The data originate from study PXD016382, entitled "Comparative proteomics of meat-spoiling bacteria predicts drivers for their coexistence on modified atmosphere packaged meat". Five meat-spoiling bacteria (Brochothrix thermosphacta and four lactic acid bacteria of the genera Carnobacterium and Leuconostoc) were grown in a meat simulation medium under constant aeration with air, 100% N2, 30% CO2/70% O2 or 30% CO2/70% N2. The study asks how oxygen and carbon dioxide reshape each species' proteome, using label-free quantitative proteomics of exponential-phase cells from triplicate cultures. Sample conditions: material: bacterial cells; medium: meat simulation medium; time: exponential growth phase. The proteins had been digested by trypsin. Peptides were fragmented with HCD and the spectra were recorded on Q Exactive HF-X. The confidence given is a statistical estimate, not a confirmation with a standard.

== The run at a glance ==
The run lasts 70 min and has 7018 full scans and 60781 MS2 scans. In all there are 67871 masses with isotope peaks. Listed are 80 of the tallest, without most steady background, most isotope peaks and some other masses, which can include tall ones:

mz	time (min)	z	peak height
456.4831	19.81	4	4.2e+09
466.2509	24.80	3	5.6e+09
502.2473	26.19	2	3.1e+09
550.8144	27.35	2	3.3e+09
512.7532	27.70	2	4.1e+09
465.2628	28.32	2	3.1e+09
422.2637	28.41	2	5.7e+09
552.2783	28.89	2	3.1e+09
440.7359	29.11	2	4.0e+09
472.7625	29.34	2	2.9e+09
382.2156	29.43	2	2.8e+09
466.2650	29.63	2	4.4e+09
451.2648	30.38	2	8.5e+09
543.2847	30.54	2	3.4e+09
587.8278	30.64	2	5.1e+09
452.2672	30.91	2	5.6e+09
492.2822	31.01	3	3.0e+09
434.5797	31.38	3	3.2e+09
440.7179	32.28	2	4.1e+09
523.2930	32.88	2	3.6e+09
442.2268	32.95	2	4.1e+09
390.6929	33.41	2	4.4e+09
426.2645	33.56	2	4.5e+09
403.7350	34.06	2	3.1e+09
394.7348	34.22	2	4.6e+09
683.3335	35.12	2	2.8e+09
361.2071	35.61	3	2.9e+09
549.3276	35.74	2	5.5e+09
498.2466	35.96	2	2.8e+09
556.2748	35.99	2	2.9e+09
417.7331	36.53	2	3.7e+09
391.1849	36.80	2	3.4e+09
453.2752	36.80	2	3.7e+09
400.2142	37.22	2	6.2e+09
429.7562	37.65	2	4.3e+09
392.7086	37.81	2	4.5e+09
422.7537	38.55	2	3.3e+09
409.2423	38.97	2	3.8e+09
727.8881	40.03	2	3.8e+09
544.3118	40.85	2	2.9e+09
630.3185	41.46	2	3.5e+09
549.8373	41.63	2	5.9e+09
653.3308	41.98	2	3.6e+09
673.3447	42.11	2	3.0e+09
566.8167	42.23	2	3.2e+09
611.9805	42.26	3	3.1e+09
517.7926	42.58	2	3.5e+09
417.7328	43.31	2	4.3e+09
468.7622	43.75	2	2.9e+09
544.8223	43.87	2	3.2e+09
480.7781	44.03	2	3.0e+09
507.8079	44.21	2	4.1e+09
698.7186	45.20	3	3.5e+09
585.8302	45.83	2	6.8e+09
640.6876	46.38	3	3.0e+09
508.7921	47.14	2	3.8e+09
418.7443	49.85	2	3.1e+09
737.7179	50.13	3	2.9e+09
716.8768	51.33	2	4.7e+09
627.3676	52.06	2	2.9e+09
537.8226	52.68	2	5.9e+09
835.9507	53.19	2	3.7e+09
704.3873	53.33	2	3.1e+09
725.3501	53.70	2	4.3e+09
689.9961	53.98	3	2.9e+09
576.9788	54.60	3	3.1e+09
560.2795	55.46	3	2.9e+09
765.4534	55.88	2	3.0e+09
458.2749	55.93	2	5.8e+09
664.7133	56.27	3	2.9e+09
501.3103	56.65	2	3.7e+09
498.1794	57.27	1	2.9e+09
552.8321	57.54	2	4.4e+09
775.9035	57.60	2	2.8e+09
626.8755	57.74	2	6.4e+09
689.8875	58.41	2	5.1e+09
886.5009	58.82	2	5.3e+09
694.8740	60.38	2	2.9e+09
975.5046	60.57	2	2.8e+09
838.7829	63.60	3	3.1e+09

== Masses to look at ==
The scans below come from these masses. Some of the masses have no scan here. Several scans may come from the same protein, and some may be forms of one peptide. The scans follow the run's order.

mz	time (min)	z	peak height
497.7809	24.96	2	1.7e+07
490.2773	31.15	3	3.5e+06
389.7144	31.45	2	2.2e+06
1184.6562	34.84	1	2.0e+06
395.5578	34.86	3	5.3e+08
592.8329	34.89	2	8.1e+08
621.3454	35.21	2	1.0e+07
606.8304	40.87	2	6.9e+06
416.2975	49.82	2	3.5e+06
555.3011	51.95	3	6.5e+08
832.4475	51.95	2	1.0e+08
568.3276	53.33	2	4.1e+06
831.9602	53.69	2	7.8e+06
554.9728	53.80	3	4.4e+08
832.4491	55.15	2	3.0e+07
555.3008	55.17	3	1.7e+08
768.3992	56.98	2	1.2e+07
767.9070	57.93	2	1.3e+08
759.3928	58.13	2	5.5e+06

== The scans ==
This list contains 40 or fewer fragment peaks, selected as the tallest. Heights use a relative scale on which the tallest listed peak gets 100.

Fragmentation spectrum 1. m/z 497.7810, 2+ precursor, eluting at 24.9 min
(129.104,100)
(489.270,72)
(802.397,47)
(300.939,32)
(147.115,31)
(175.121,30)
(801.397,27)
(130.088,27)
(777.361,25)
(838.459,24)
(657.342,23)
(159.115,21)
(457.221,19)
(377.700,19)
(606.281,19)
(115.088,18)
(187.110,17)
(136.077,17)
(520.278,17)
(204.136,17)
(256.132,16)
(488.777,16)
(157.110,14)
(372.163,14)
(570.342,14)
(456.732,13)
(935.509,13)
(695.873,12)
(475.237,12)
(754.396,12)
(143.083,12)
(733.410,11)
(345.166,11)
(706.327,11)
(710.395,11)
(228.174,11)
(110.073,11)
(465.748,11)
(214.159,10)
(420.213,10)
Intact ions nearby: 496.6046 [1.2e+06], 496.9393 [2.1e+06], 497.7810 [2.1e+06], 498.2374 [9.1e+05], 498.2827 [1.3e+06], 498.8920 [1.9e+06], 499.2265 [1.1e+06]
Best match: RQVSVYSR (98%)
Protein: Large ribosomal subunit protein bL27 (rpmA, A0AB35FXE5)
Ion assignments: y1 = 175.121, y6 = 710.395, b5 = 570.342, b6 = 733.410, y1-H2O = 157.110, prec-H2O 2+ = 488.777, prec-NH3 2+ = 489.270, imm Y = 136.077

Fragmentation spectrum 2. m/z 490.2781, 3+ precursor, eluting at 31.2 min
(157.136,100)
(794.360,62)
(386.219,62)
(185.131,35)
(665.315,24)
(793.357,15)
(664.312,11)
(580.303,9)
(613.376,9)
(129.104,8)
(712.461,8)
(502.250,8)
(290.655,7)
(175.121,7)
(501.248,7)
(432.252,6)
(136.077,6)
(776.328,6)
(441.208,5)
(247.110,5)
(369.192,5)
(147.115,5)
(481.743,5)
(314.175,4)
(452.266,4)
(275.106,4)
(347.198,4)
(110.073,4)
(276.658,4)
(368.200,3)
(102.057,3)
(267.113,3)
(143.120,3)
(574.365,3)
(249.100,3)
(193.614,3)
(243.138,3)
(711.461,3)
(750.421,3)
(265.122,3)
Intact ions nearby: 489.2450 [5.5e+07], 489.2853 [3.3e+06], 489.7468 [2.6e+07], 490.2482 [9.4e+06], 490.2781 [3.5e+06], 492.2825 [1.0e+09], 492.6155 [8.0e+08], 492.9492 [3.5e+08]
Best match: QRGTHIYPGVNVK (90%)
Protein: Large ribosomal subunit protein bL27 (rpmA, A0AB35FXE5)
Ion assignments: y1 = 147.115, y6 = 613.376, b5 = 580.303, b5 2+ = 290.655, b6 2+ = 347.198, y1-H2O = 129.104, imm H = 110.073, imm Y = 136.077
Probably mixed in: AIEYDPNR, charge 2, m/z 489.24; its peaks: y1 = 175.121, b2 = 185.131, b3 = 314.175, y3 = 386.219, y4 = 501.248, y5 = 664.312, y6 = 793.357

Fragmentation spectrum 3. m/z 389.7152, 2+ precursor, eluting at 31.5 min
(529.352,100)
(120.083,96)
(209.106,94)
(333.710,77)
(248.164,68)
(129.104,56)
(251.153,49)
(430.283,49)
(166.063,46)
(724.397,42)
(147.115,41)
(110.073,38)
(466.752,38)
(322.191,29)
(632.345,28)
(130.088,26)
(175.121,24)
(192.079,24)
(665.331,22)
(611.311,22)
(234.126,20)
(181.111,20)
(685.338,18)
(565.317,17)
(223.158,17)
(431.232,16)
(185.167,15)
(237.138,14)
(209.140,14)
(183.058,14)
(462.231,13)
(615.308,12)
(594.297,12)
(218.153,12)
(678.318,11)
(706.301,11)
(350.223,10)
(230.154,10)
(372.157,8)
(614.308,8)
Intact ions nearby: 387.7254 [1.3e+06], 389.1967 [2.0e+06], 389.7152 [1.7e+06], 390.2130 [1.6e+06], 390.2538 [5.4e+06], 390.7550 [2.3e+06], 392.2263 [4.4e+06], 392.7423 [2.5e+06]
Best match: IADNAFK (55%) / IAGM[Oxidation]KDK (40%)
Different peptides fit this precursor.
Protein: Leucine-rich repeat protein (KIJ07_01095, A0ABS7V0Y4), if the peptide is right
Ion assignments under the best match: y1 = 147.115, y5 = 594.297, y6 = 665.331, y1-NH3 = 130.088, y4-NH3 = 462.231, imm F = 120.083

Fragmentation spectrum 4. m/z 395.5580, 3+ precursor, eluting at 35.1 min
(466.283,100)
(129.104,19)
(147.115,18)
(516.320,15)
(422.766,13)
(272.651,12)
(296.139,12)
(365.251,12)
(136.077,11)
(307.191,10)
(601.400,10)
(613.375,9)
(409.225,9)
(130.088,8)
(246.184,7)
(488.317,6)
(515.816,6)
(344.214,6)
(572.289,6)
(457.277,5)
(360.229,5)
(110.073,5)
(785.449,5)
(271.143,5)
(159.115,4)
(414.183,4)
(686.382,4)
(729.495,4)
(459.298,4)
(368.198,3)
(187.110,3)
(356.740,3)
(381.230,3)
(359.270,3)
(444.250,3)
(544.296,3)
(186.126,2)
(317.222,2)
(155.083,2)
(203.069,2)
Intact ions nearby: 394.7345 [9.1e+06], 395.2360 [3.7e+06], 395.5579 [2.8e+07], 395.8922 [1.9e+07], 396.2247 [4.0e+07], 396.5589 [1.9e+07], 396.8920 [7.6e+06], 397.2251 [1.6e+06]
Compared with scan 2, the neutral mass is about 284.16 Da lighter. The peaks in common include that scan's y1 and y6. Shifted by that mass: scan 2's b5 to 296.139 (b3 here).
Best match: GTHIYPGVNVK (99%)
Protein: Large ribosomal subunit protein bL27 (rpmA, A0AB35FXE5)
Ion assignments: y1 = 147.115, y2 = 246.184, y3 = 360.229, y4 = 459.298, y5 = 516.320, y6 = 613.375, y6 2+ = 307.191, b3 = 296.139, b4 = 409.225, b5 = 572.289, y1-H2O = 129.104, y1-NH3 = 130.088, a4 = 381.230, a5 = 544.296, int(GVN) = 271.143, int(PGVN) = 368.198, imm H = 110.073, imm Y = 136.077

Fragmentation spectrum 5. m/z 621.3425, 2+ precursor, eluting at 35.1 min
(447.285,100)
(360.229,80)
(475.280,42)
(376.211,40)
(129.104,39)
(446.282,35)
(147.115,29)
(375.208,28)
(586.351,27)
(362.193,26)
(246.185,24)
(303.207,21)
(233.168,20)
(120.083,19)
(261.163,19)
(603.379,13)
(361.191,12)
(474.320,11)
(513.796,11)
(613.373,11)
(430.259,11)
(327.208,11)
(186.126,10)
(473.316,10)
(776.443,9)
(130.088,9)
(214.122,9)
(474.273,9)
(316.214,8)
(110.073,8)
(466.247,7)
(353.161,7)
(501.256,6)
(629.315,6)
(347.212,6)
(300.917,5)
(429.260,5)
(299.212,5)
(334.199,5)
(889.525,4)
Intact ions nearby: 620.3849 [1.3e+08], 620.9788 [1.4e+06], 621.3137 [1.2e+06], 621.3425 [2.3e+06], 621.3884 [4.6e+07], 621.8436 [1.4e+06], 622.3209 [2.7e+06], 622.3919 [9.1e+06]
Best match: [Carbamidomethyl]-GTHIYPGVNVK (40%) / GTH[Carbamidomethyl]IYPGVNVK (15%) / something else (45%)
The doubt is over which residue is modified.
Protein: Large ribosomal subunit protein bL27 (rpmA, A0AB35FXE5), if the peptide is right
Ion assignments under the best match: y1 = 147.115, y2 = 246.185, y3 = 360.229, y6 = 613.373, y7 = 776.443, y8 = 889.525, y9 2+ = 513.796, b3 = 353.161, b4 = 466.247, b5 = 629.315, y1-H2O = 129.104, y1-NH3 = 130.088, imm H = 110.073

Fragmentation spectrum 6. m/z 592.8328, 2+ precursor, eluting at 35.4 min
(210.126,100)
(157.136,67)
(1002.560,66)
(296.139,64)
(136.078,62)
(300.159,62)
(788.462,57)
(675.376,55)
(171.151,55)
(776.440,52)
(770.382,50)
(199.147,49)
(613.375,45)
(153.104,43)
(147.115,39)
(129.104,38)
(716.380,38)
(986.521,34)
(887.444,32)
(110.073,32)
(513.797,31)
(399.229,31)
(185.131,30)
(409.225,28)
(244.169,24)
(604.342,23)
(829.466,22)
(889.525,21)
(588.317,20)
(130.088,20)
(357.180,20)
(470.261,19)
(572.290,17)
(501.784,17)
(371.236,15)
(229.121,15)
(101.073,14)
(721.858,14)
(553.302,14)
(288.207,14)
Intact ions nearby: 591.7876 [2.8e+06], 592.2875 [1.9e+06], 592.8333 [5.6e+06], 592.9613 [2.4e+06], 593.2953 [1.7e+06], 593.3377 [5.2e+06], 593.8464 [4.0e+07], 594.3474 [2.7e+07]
Same neutral mass as scan 4, in a different charge state and at about the same time. Shared peaks include scan 4's b3, b4, b5, y1 and y6.
Best match: GTHIYPGVNVK (99%)
Protein: Large ribosomal subunit protein bL27 (rpmA, A0AB35FXE5)
Ion assignments: y1 = 147.115, y6 = 613.375, y7 = 776.440, y8 = 889.525, y9 2+ = 513.797, b3 = 296.139, b4 = 409.225, b5 = 572.290, y1-H2O = 129.104, y1-NH3 = 130.088, imm H = 110.073, imm Y = 136.078
Probably mixed in: IDQLQNEVAR, charge 2, m/z 593.33; its peaks: b2 = 229.121, b3 = 357.180, y5 = 588.317, y6 = 716.380, y7 = 829.466

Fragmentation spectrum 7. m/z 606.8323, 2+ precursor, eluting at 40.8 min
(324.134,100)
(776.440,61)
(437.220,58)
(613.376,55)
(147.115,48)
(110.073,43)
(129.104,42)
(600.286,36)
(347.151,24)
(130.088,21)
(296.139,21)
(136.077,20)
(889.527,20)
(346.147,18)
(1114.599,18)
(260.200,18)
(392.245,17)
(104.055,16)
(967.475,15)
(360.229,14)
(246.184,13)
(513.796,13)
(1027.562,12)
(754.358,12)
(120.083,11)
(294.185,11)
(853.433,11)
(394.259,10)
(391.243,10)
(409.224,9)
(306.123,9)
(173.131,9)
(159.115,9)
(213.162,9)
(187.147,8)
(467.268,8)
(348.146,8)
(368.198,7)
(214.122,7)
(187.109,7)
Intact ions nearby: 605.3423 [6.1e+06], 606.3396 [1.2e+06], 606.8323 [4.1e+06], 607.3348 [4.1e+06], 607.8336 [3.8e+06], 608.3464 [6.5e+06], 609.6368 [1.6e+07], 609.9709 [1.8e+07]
Against scan 4, the neutral mass is about 28.00 Da heavier. Recurring here: scan 4's y1, y2, y3 and y6. Shifted by that mass: scan 4's b3 to 324.134, b4 to 437.220, b5 to 600.286.
Best match: [Formyl]-GTHIYPGVNVK (50%) / GT[Formyl]HIYPGVNVK (35%)
The doubt is over which residue is modified.
Protein: Large ribosomal subunit protein bL27 (rpmA, A0AB35FXE5)
Ion assignments under the best match: y1 = 147.115, y2 = 246.184, y3 = 360.229, y6 = 613.376, y7 = 776.440, y8 = 889.527, y9 2+ = 513.796, b3 = 324.134, b4 = 437.220, b5 = 600.286, b7 = 754.358, b8 = 853.433, b9 = 967.475, y1-H2O = 129.104, y1-NH3 = 130.088, b3-H2O = 306.123, a3 = 296.139, a4 = 409.224, int(VN) = 214.122, int(PGVN) = 368.198, int(PGVNV) = 467.268, imm H = 110.073, imm Y = 136.077

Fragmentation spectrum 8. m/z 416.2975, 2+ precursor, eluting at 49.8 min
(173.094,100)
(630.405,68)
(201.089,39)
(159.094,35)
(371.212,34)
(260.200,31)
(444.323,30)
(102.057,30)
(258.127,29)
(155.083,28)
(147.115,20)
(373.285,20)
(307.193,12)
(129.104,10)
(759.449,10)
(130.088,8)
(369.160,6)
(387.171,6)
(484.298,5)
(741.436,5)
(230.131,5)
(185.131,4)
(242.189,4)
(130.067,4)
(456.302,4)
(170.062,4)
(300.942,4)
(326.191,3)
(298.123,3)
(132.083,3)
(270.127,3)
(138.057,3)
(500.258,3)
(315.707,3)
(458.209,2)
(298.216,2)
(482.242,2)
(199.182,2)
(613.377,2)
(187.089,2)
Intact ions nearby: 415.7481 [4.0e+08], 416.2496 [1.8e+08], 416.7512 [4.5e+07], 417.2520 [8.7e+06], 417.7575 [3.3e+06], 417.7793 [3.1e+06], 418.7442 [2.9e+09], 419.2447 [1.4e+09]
Best match: unidentified

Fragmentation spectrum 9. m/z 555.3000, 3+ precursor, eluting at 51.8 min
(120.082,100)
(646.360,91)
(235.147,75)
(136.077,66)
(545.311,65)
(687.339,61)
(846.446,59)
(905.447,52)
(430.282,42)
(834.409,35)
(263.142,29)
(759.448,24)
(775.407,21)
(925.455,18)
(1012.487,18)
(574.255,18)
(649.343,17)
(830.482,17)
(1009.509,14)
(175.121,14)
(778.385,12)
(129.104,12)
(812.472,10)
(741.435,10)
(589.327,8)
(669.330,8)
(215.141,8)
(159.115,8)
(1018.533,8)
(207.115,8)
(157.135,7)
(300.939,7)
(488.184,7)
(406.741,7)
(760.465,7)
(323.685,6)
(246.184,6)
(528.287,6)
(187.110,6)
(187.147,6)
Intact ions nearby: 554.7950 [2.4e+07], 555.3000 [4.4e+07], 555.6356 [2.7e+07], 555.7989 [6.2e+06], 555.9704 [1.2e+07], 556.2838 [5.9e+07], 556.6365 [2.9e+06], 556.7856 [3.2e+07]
Best match: KGGDDTLFALTN[Deamidated]GVVR (99%)
Protein: Large ribosomal subunit protein bL27 (rpmA, A0AB35FXE5)
Ion assignments: y1 = 175.121, y4 = 430.282, y5 = 545.311, y6 = 646.360, y6 2+ = 323.685, y7 = 759.448, y8 = 830.482, b6 = 574.255, b7 = 687.339, b8 = 834.409, b9 = 905.447, b10 = 1018.533, y5-NH3 = 528.287, y7-H2O = 741.435, y8-H2O = 812.472, y8-H2O 2+ = 406.741, b7-H2O = 669.330, int(TL-CO) = 187.147, int(TL) = 215.141, imm F = 120.082

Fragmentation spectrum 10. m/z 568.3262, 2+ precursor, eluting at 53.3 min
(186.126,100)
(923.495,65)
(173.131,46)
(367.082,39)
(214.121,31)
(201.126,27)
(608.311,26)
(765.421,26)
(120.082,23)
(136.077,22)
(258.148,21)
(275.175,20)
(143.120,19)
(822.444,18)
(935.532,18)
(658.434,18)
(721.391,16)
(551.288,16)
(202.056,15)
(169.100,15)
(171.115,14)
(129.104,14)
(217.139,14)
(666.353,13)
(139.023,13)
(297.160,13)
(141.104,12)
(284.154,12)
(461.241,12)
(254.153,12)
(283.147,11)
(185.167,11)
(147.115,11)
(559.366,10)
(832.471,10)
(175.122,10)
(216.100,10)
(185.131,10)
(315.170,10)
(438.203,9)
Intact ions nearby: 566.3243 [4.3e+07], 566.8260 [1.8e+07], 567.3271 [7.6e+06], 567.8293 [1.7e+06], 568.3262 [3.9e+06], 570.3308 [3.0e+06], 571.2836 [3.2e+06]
Best match: SLGIVAVDFSK (90%)
Protein: Leucine-rich repeat protein (KIJ07_01095, A0ABS7V0Y4)
Ion assignments: y1 = 147.115, y6 = 666.353, y7 = 765.421, y9 = 935.532, b2 = 201.126, b3 = 258.148, y1-H2O = 129.104, a2 = 173.131, imm F = 120.082

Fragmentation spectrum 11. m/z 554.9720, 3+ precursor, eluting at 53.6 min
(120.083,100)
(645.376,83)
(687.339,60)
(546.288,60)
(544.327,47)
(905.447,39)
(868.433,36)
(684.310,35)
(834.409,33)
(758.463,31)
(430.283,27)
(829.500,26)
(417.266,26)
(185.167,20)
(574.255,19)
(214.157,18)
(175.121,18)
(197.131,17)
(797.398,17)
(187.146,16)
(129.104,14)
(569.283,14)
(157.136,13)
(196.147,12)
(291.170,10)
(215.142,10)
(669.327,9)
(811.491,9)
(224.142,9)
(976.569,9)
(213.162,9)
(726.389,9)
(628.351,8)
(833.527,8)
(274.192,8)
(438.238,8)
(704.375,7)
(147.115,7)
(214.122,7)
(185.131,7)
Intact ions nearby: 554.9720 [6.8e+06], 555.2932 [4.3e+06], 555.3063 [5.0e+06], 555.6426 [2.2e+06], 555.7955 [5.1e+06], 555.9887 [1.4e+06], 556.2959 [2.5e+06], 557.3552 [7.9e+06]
Against scan 9, the neutral mass is about 0.98 Da lighter. The peaks in common include that scan's b6, b7, b8, b9, y1 and y4. Moved by the same mass: scan 9's y5 to 544.327, y6 to 645.376, y7 to 758.463, y8 to 829.500.
Best match: KGGDDTLFALTNGVVR (99%)
Protein: Large ribosomal subunit protein bL27 (rpmA, A0AB35FXE5)
Ion assignments: y1 = 175.121, y2 = 274.192, y4 = 430.283, y5 = 544.327, y6 = 645.376, y7 = 758.463, y8 = 829.500, y9 = 976.569, b6 = 574.255, b7 = 687.339, b8 = 834.409, b9 = 905.447, y6-NH3 = 628.351, y8-H2O = 811.491, b7-H2O = 669.327, int(AL-CO) = 157.136, int(AL) = 185.131, int(TL-CO) = 187.146, int(TL-H2O) = 197.131, int(TL) = 215.142, imm F = 120.083
Probably mixed in: QLALDMFGSK, charge 2, m/z 555.29; its peaks: y1 = 147.115, y3 = 291.170, y4 = 438.238, y5 = 569.283, y6 = 684.310, y7 = 797.398, y8 = 868.433

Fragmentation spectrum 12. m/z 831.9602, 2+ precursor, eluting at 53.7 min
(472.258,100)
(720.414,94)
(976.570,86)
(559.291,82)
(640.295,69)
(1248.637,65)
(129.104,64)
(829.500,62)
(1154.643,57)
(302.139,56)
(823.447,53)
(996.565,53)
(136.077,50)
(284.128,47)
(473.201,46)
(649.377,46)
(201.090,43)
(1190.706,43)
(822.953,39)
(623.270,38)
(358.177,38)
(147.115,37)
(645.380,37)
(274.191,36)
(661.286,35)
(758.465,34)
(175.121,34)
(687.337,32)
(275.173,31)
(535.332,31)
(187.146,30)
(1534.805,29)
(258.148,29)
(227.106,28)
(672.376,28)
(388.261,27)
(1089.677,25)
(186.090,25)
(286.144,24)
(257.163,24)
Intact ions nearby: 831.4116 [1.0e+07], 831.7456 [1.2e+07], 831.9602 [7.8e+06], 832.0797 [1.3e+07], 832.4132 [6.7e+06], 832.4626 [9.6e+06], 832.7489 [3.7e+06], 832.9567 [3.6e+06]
Same neutral mass as scan 11, in a different charge state and at about the same time. The peaks in common include scan 11's b7, y1, y2, y6, y7, y8 and y9.
Best match: KGGDDTLFALTNGVVR (90%)
Protein: Large ribosomal subunit protein bL27 (rpmA, A0AB35FXE5)
Ion assignments: y1 = 175.121, y2 = 274.191, y6 = 645.380, y7 = 758.465, y8 = 829.500, y9 = 976.570, y11 = 1190.706, y15 = 1534.805, b4 = 358.177, b5 = 473.201, b7 = 687.337, y2-NH3 = 257.163, prec-H2O 2+ = 822.953, prec-NH3 2+ = 823.447
Probably mixed in: QVHGAM[Oxidation]PETGENAGTYLANFLQK, charge 3, m/z 831.41; its peaks: y1 = 147.115, y2 = 275.173, y3 = 388.261, y4 = 535.332, b6 = 640.295, y5 = 649.377, y6 = 720.414, y8 = 996.565, y10 = 1154.643

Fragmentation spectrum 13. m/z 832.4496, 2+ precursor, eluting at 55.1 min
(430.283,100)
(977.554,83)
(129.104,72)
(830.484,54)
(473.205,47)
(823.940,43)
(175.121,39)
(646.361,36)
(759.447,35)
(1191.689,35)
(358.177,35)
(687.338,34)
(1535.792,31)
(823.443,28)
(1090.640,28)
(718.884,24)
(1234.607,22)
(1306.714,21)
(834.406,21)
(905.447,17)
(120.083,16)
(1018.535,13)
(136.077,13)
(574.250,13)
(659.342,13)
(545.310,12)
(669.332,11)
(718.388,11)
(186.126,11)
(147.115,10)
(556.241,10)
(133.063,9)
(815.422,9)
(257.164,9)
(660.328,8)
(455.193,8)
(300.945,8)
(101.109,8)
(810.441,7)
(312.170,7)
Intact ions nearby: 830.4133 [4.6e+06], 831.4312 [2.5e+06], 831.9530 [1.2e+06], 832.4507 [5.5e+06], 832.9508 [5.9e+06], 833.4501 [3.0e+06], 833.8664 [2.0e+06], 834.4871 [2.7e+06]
Same neutral mass as scan 9, in a different charge state, but 3 min later. Recurring here: that scan's b9, b10, y1, y4, y5, y6, y7 and y8.
Best match: KGGDDTLFALTN[Deamidated]GVVR (99%)
Protein: Large ribosomal subunit protein bL27 (rpmA, A0AB35FXE5)
Ion assignments: y1 = 175.121, y4 = 430.283, y5 = 545.310, y6 = 646.361, y7 = 759.447, y8 = 830.484, y9 = 977.554, y10 = 1090.640, y11 = 1191.689, y12 = 1306.714, y15 = 1535.792, b2 = 186.126, b4 = 358.177, b5 = 473.205, b6 = 574.250, b7 = 687.338, b8 = 834.406, b9 = 905.447, b10 = 1018.535, b12 = 1234.607, y2-NH3 = 257.164, b5-H2O = 455.193, b6-H2O = 556.241, b7-H2O = 669.332, a1 = 101.109, a7 = 659.342, prec-H2O 2+ = 823.443, prec-NH3 2+ = 823.940, imm F = 120.083

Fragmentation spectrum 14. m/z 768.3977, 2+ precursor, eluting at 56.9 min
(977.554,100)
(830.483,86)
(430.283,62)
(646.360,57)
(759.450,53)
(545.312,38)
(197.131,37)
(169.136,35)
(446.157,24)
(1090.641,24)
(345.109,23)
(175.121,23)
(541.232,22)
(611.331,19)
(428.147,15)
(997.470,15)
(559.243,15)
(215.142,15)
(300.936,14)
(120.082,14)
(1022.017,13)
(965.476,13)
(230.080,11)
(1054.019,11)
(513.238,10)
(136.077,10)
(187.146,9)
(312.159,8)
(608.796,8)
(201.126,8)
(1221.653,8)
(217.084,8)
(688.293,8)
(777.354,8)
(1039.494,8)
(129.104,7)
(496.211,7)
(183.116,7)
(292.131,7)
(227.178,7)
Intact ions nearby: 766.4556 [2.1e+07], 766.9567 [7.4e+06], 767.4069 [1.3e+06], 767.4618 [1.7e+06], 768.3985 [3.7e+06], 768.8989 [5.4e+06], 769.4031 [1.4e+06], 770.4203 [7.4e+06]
Against scan 9, the neutral mass is about 128.10 Da lighter. The peaks in common include that scan's y1, y4, y5, y6, y7 and y8. Shifted by that mass: scan 9's b6 to 446.157 (b5 here), b7 to 559.243 (b6 here), b9 to 777.354 (b8 here).
Best match: GGDDTLFALTN[Deamidated]GVVR (99%)
Protein: Large ribosomal subunit protein bL27 (rpmA, A0AB35FXE5)
Ion assignments: y1 = 175.121, y4 = 430.283, y5 = 545.312, y6 = 646.360, y7 = 759.450, y8 = 830.483, y9 = 977.554, y10 = 1090.641, b3 = 230.080, b4 = 345.109, b5 = 446.157, b6 = 559.243, b8 = 777.354, b5-H2O = 428.147, b6-H2O = 541.232, int(TL-CO) = 187.146, int(TL-H2O) = 197.131, int(TL) = 215.142, int(DT) = 217.084, imm F = 120.082

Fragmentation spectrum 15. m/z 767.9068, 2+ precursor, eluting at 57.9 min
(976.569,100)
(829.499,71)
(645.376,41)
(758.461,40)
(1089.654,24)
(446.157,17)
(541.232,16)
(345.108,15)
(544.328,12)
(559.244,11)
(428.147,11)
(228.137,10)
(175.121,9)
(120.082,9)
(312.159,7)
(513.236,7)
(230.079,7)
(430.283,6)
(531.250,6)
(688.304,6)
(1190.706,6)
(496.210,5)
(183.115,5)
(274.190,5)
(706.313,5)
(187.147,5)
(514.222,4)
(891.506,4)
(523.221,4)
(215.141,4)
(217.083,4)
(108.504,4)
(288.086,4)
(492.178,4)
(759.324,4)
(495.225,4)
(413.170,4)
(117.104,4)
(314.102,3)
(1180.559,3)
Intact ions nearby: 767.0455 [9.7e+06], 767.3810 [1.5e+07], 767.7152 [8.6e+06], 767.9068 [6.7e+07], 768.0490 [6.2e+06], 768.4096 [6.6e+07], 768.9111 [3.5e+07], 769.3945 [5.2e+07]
Relative to scan 14, the neutral mass is about 0.98 Da lighter. Shared peaks include scan 14's b3, b4, b5, b6, y1 and y4. Moved by the same mass: scan 14's y5 to 544.328, y6 to 645.376, y7 to 758.461, y8 to 829.499, y9 to 976.569.
Best match: GGDDTLFALTNGVVR (99%)
Protein: Large ribosomal subunit protein bL27 (rpmA, A0AB35FXE5)
Ion assignments: y1 = 175.121, y2 = 274.190, y4 = 430.283, y5 = 544.328, y6 = 645.376, y7 = 758.461, y8 = 829.499, y9 = 976.569, y10 = 1089.654, y11 = 1190.706, b3 = 230.079, b4 = 345.108, b5 = 446.157, b6 = 559.244, b7 = 706.313, b5-H2O = 428.147, b6-H2O = 541.232, b7-H2O = 688.304, a6 = 531.250, int(TL-CO) = 187.147, int(TL) = 215.141, int(DT) = 217.083, int(GDD) = 288.086, imm F = 120.082

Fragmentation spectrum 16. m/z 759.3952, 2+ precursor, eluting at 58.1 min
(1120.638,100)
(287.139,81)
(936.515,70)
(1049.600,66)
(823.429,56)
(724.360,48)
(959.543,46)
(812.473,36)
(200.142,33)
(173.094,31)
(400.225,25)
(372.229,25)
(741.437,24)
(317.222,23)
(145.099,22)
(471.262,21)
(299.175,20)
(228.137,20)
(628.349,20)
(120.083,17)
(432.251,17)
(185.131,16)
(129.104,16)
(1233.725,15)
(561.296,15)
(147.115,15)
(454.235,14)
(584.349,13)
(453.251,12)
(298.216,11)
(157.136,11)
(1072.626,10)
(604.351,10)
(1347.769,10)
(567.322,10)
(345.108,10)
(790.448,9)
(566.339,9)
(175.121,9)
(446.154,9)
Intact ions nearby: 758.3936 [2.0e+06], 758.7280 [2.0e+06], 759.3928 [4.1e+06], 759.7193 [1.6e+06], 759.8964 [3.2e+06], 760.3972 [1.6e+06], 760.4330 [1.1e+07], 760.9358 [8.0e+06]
Relative to scan 15, the neutral mass is about 17.02 Da lighter. Shared peaks include that scan's b4, b5 and y1. Shifted by that mass: scan 15's y6 to 628.349, y7 to 741.437, y8 to 812.473, y9 to 959.543, y10 to 1072.626.
Best match: GGDDTLFALTN[Ammonia-loss]GVVR (70%) / something else (30%)
Protein: Large ribosomal subunit protein bL27 (rpmA, A0AB35FXE5), if the peptide is right
Ion assignments: y1 = 175.121, y6 = 628.349, y7 = 741.437, y8 = 812.473, y9 = 959.543, y10 = 1072.626, b4 = 345.108, b5 = 446.154, imm F = 120.083

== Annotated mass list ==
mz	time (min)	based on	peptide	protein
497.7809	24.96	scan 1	RQVSVYSR	rpmA
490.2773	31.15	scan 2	QRGTHIYPGVNVK	rpmA
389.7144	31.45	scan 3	IADNAFK (uncertain)	Leucine-rich repeat protein (A0ABS7V0Y4), if the peptide is right
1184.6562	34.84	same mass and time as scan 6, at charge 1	GTHIYPGVNVK	rpmA
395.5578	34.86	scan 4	GTHIYPGVNVK	rpmA
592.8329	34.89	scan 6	GTHIYPGVNVK	rpmA
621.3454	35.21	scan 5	[Carbamidomethyl]-GTHIYPGVNVK (only a guess)	rpmA, if the peptide is right
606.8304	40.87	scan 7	[Formyl]-GTHIYPGVNVK (site uncertain)	rpmA
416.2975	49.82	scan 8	not assigned	-
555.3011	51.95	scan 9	KGGDDTLFALTN[Deamidated]GVVR	rpmA
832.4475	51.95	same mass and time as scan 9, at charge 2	KGGDDTLFALTN[Deamidated]GVVR	rpmA
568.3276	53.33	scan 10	SLGIVAVDFSK	Leucine-rich repeat protein (A0ABS7V0Y4)
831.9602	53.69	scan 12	KGGDDTLFALTNGVVR	rpmA
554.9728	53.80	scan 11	KGGDDTLFALTNGVVR	rpmA
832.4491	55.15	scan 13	KGGDDTLFALTN[Deamidated]GVVR	rpmA
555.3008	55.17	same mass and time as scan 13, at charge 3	KGGDDTLFALTN[Deamidated]GVVR	rpmA
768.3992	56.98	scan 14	GGDDTLFALTN[Deamidated]GVVR	rpmA
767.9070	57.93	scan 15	GGDDTLFALTNGVVR	rpmA
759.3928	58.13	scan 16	GGDDTLFALTN[Ammonia-loss]GVVR (uncertain)	rpmA, if the peptide is right

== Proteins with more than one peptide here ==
- Scans 1, 2, 4, 6, 7, 9, 11, 12, 13, 14 and 15: 5 peptides of Large ribosomal subunit protein bL27 (rpmA, A0AB35FXE5). These scans cover residues 48-76 and 85-92 of its 103 residues. Scans 5 and 16 may belong here too.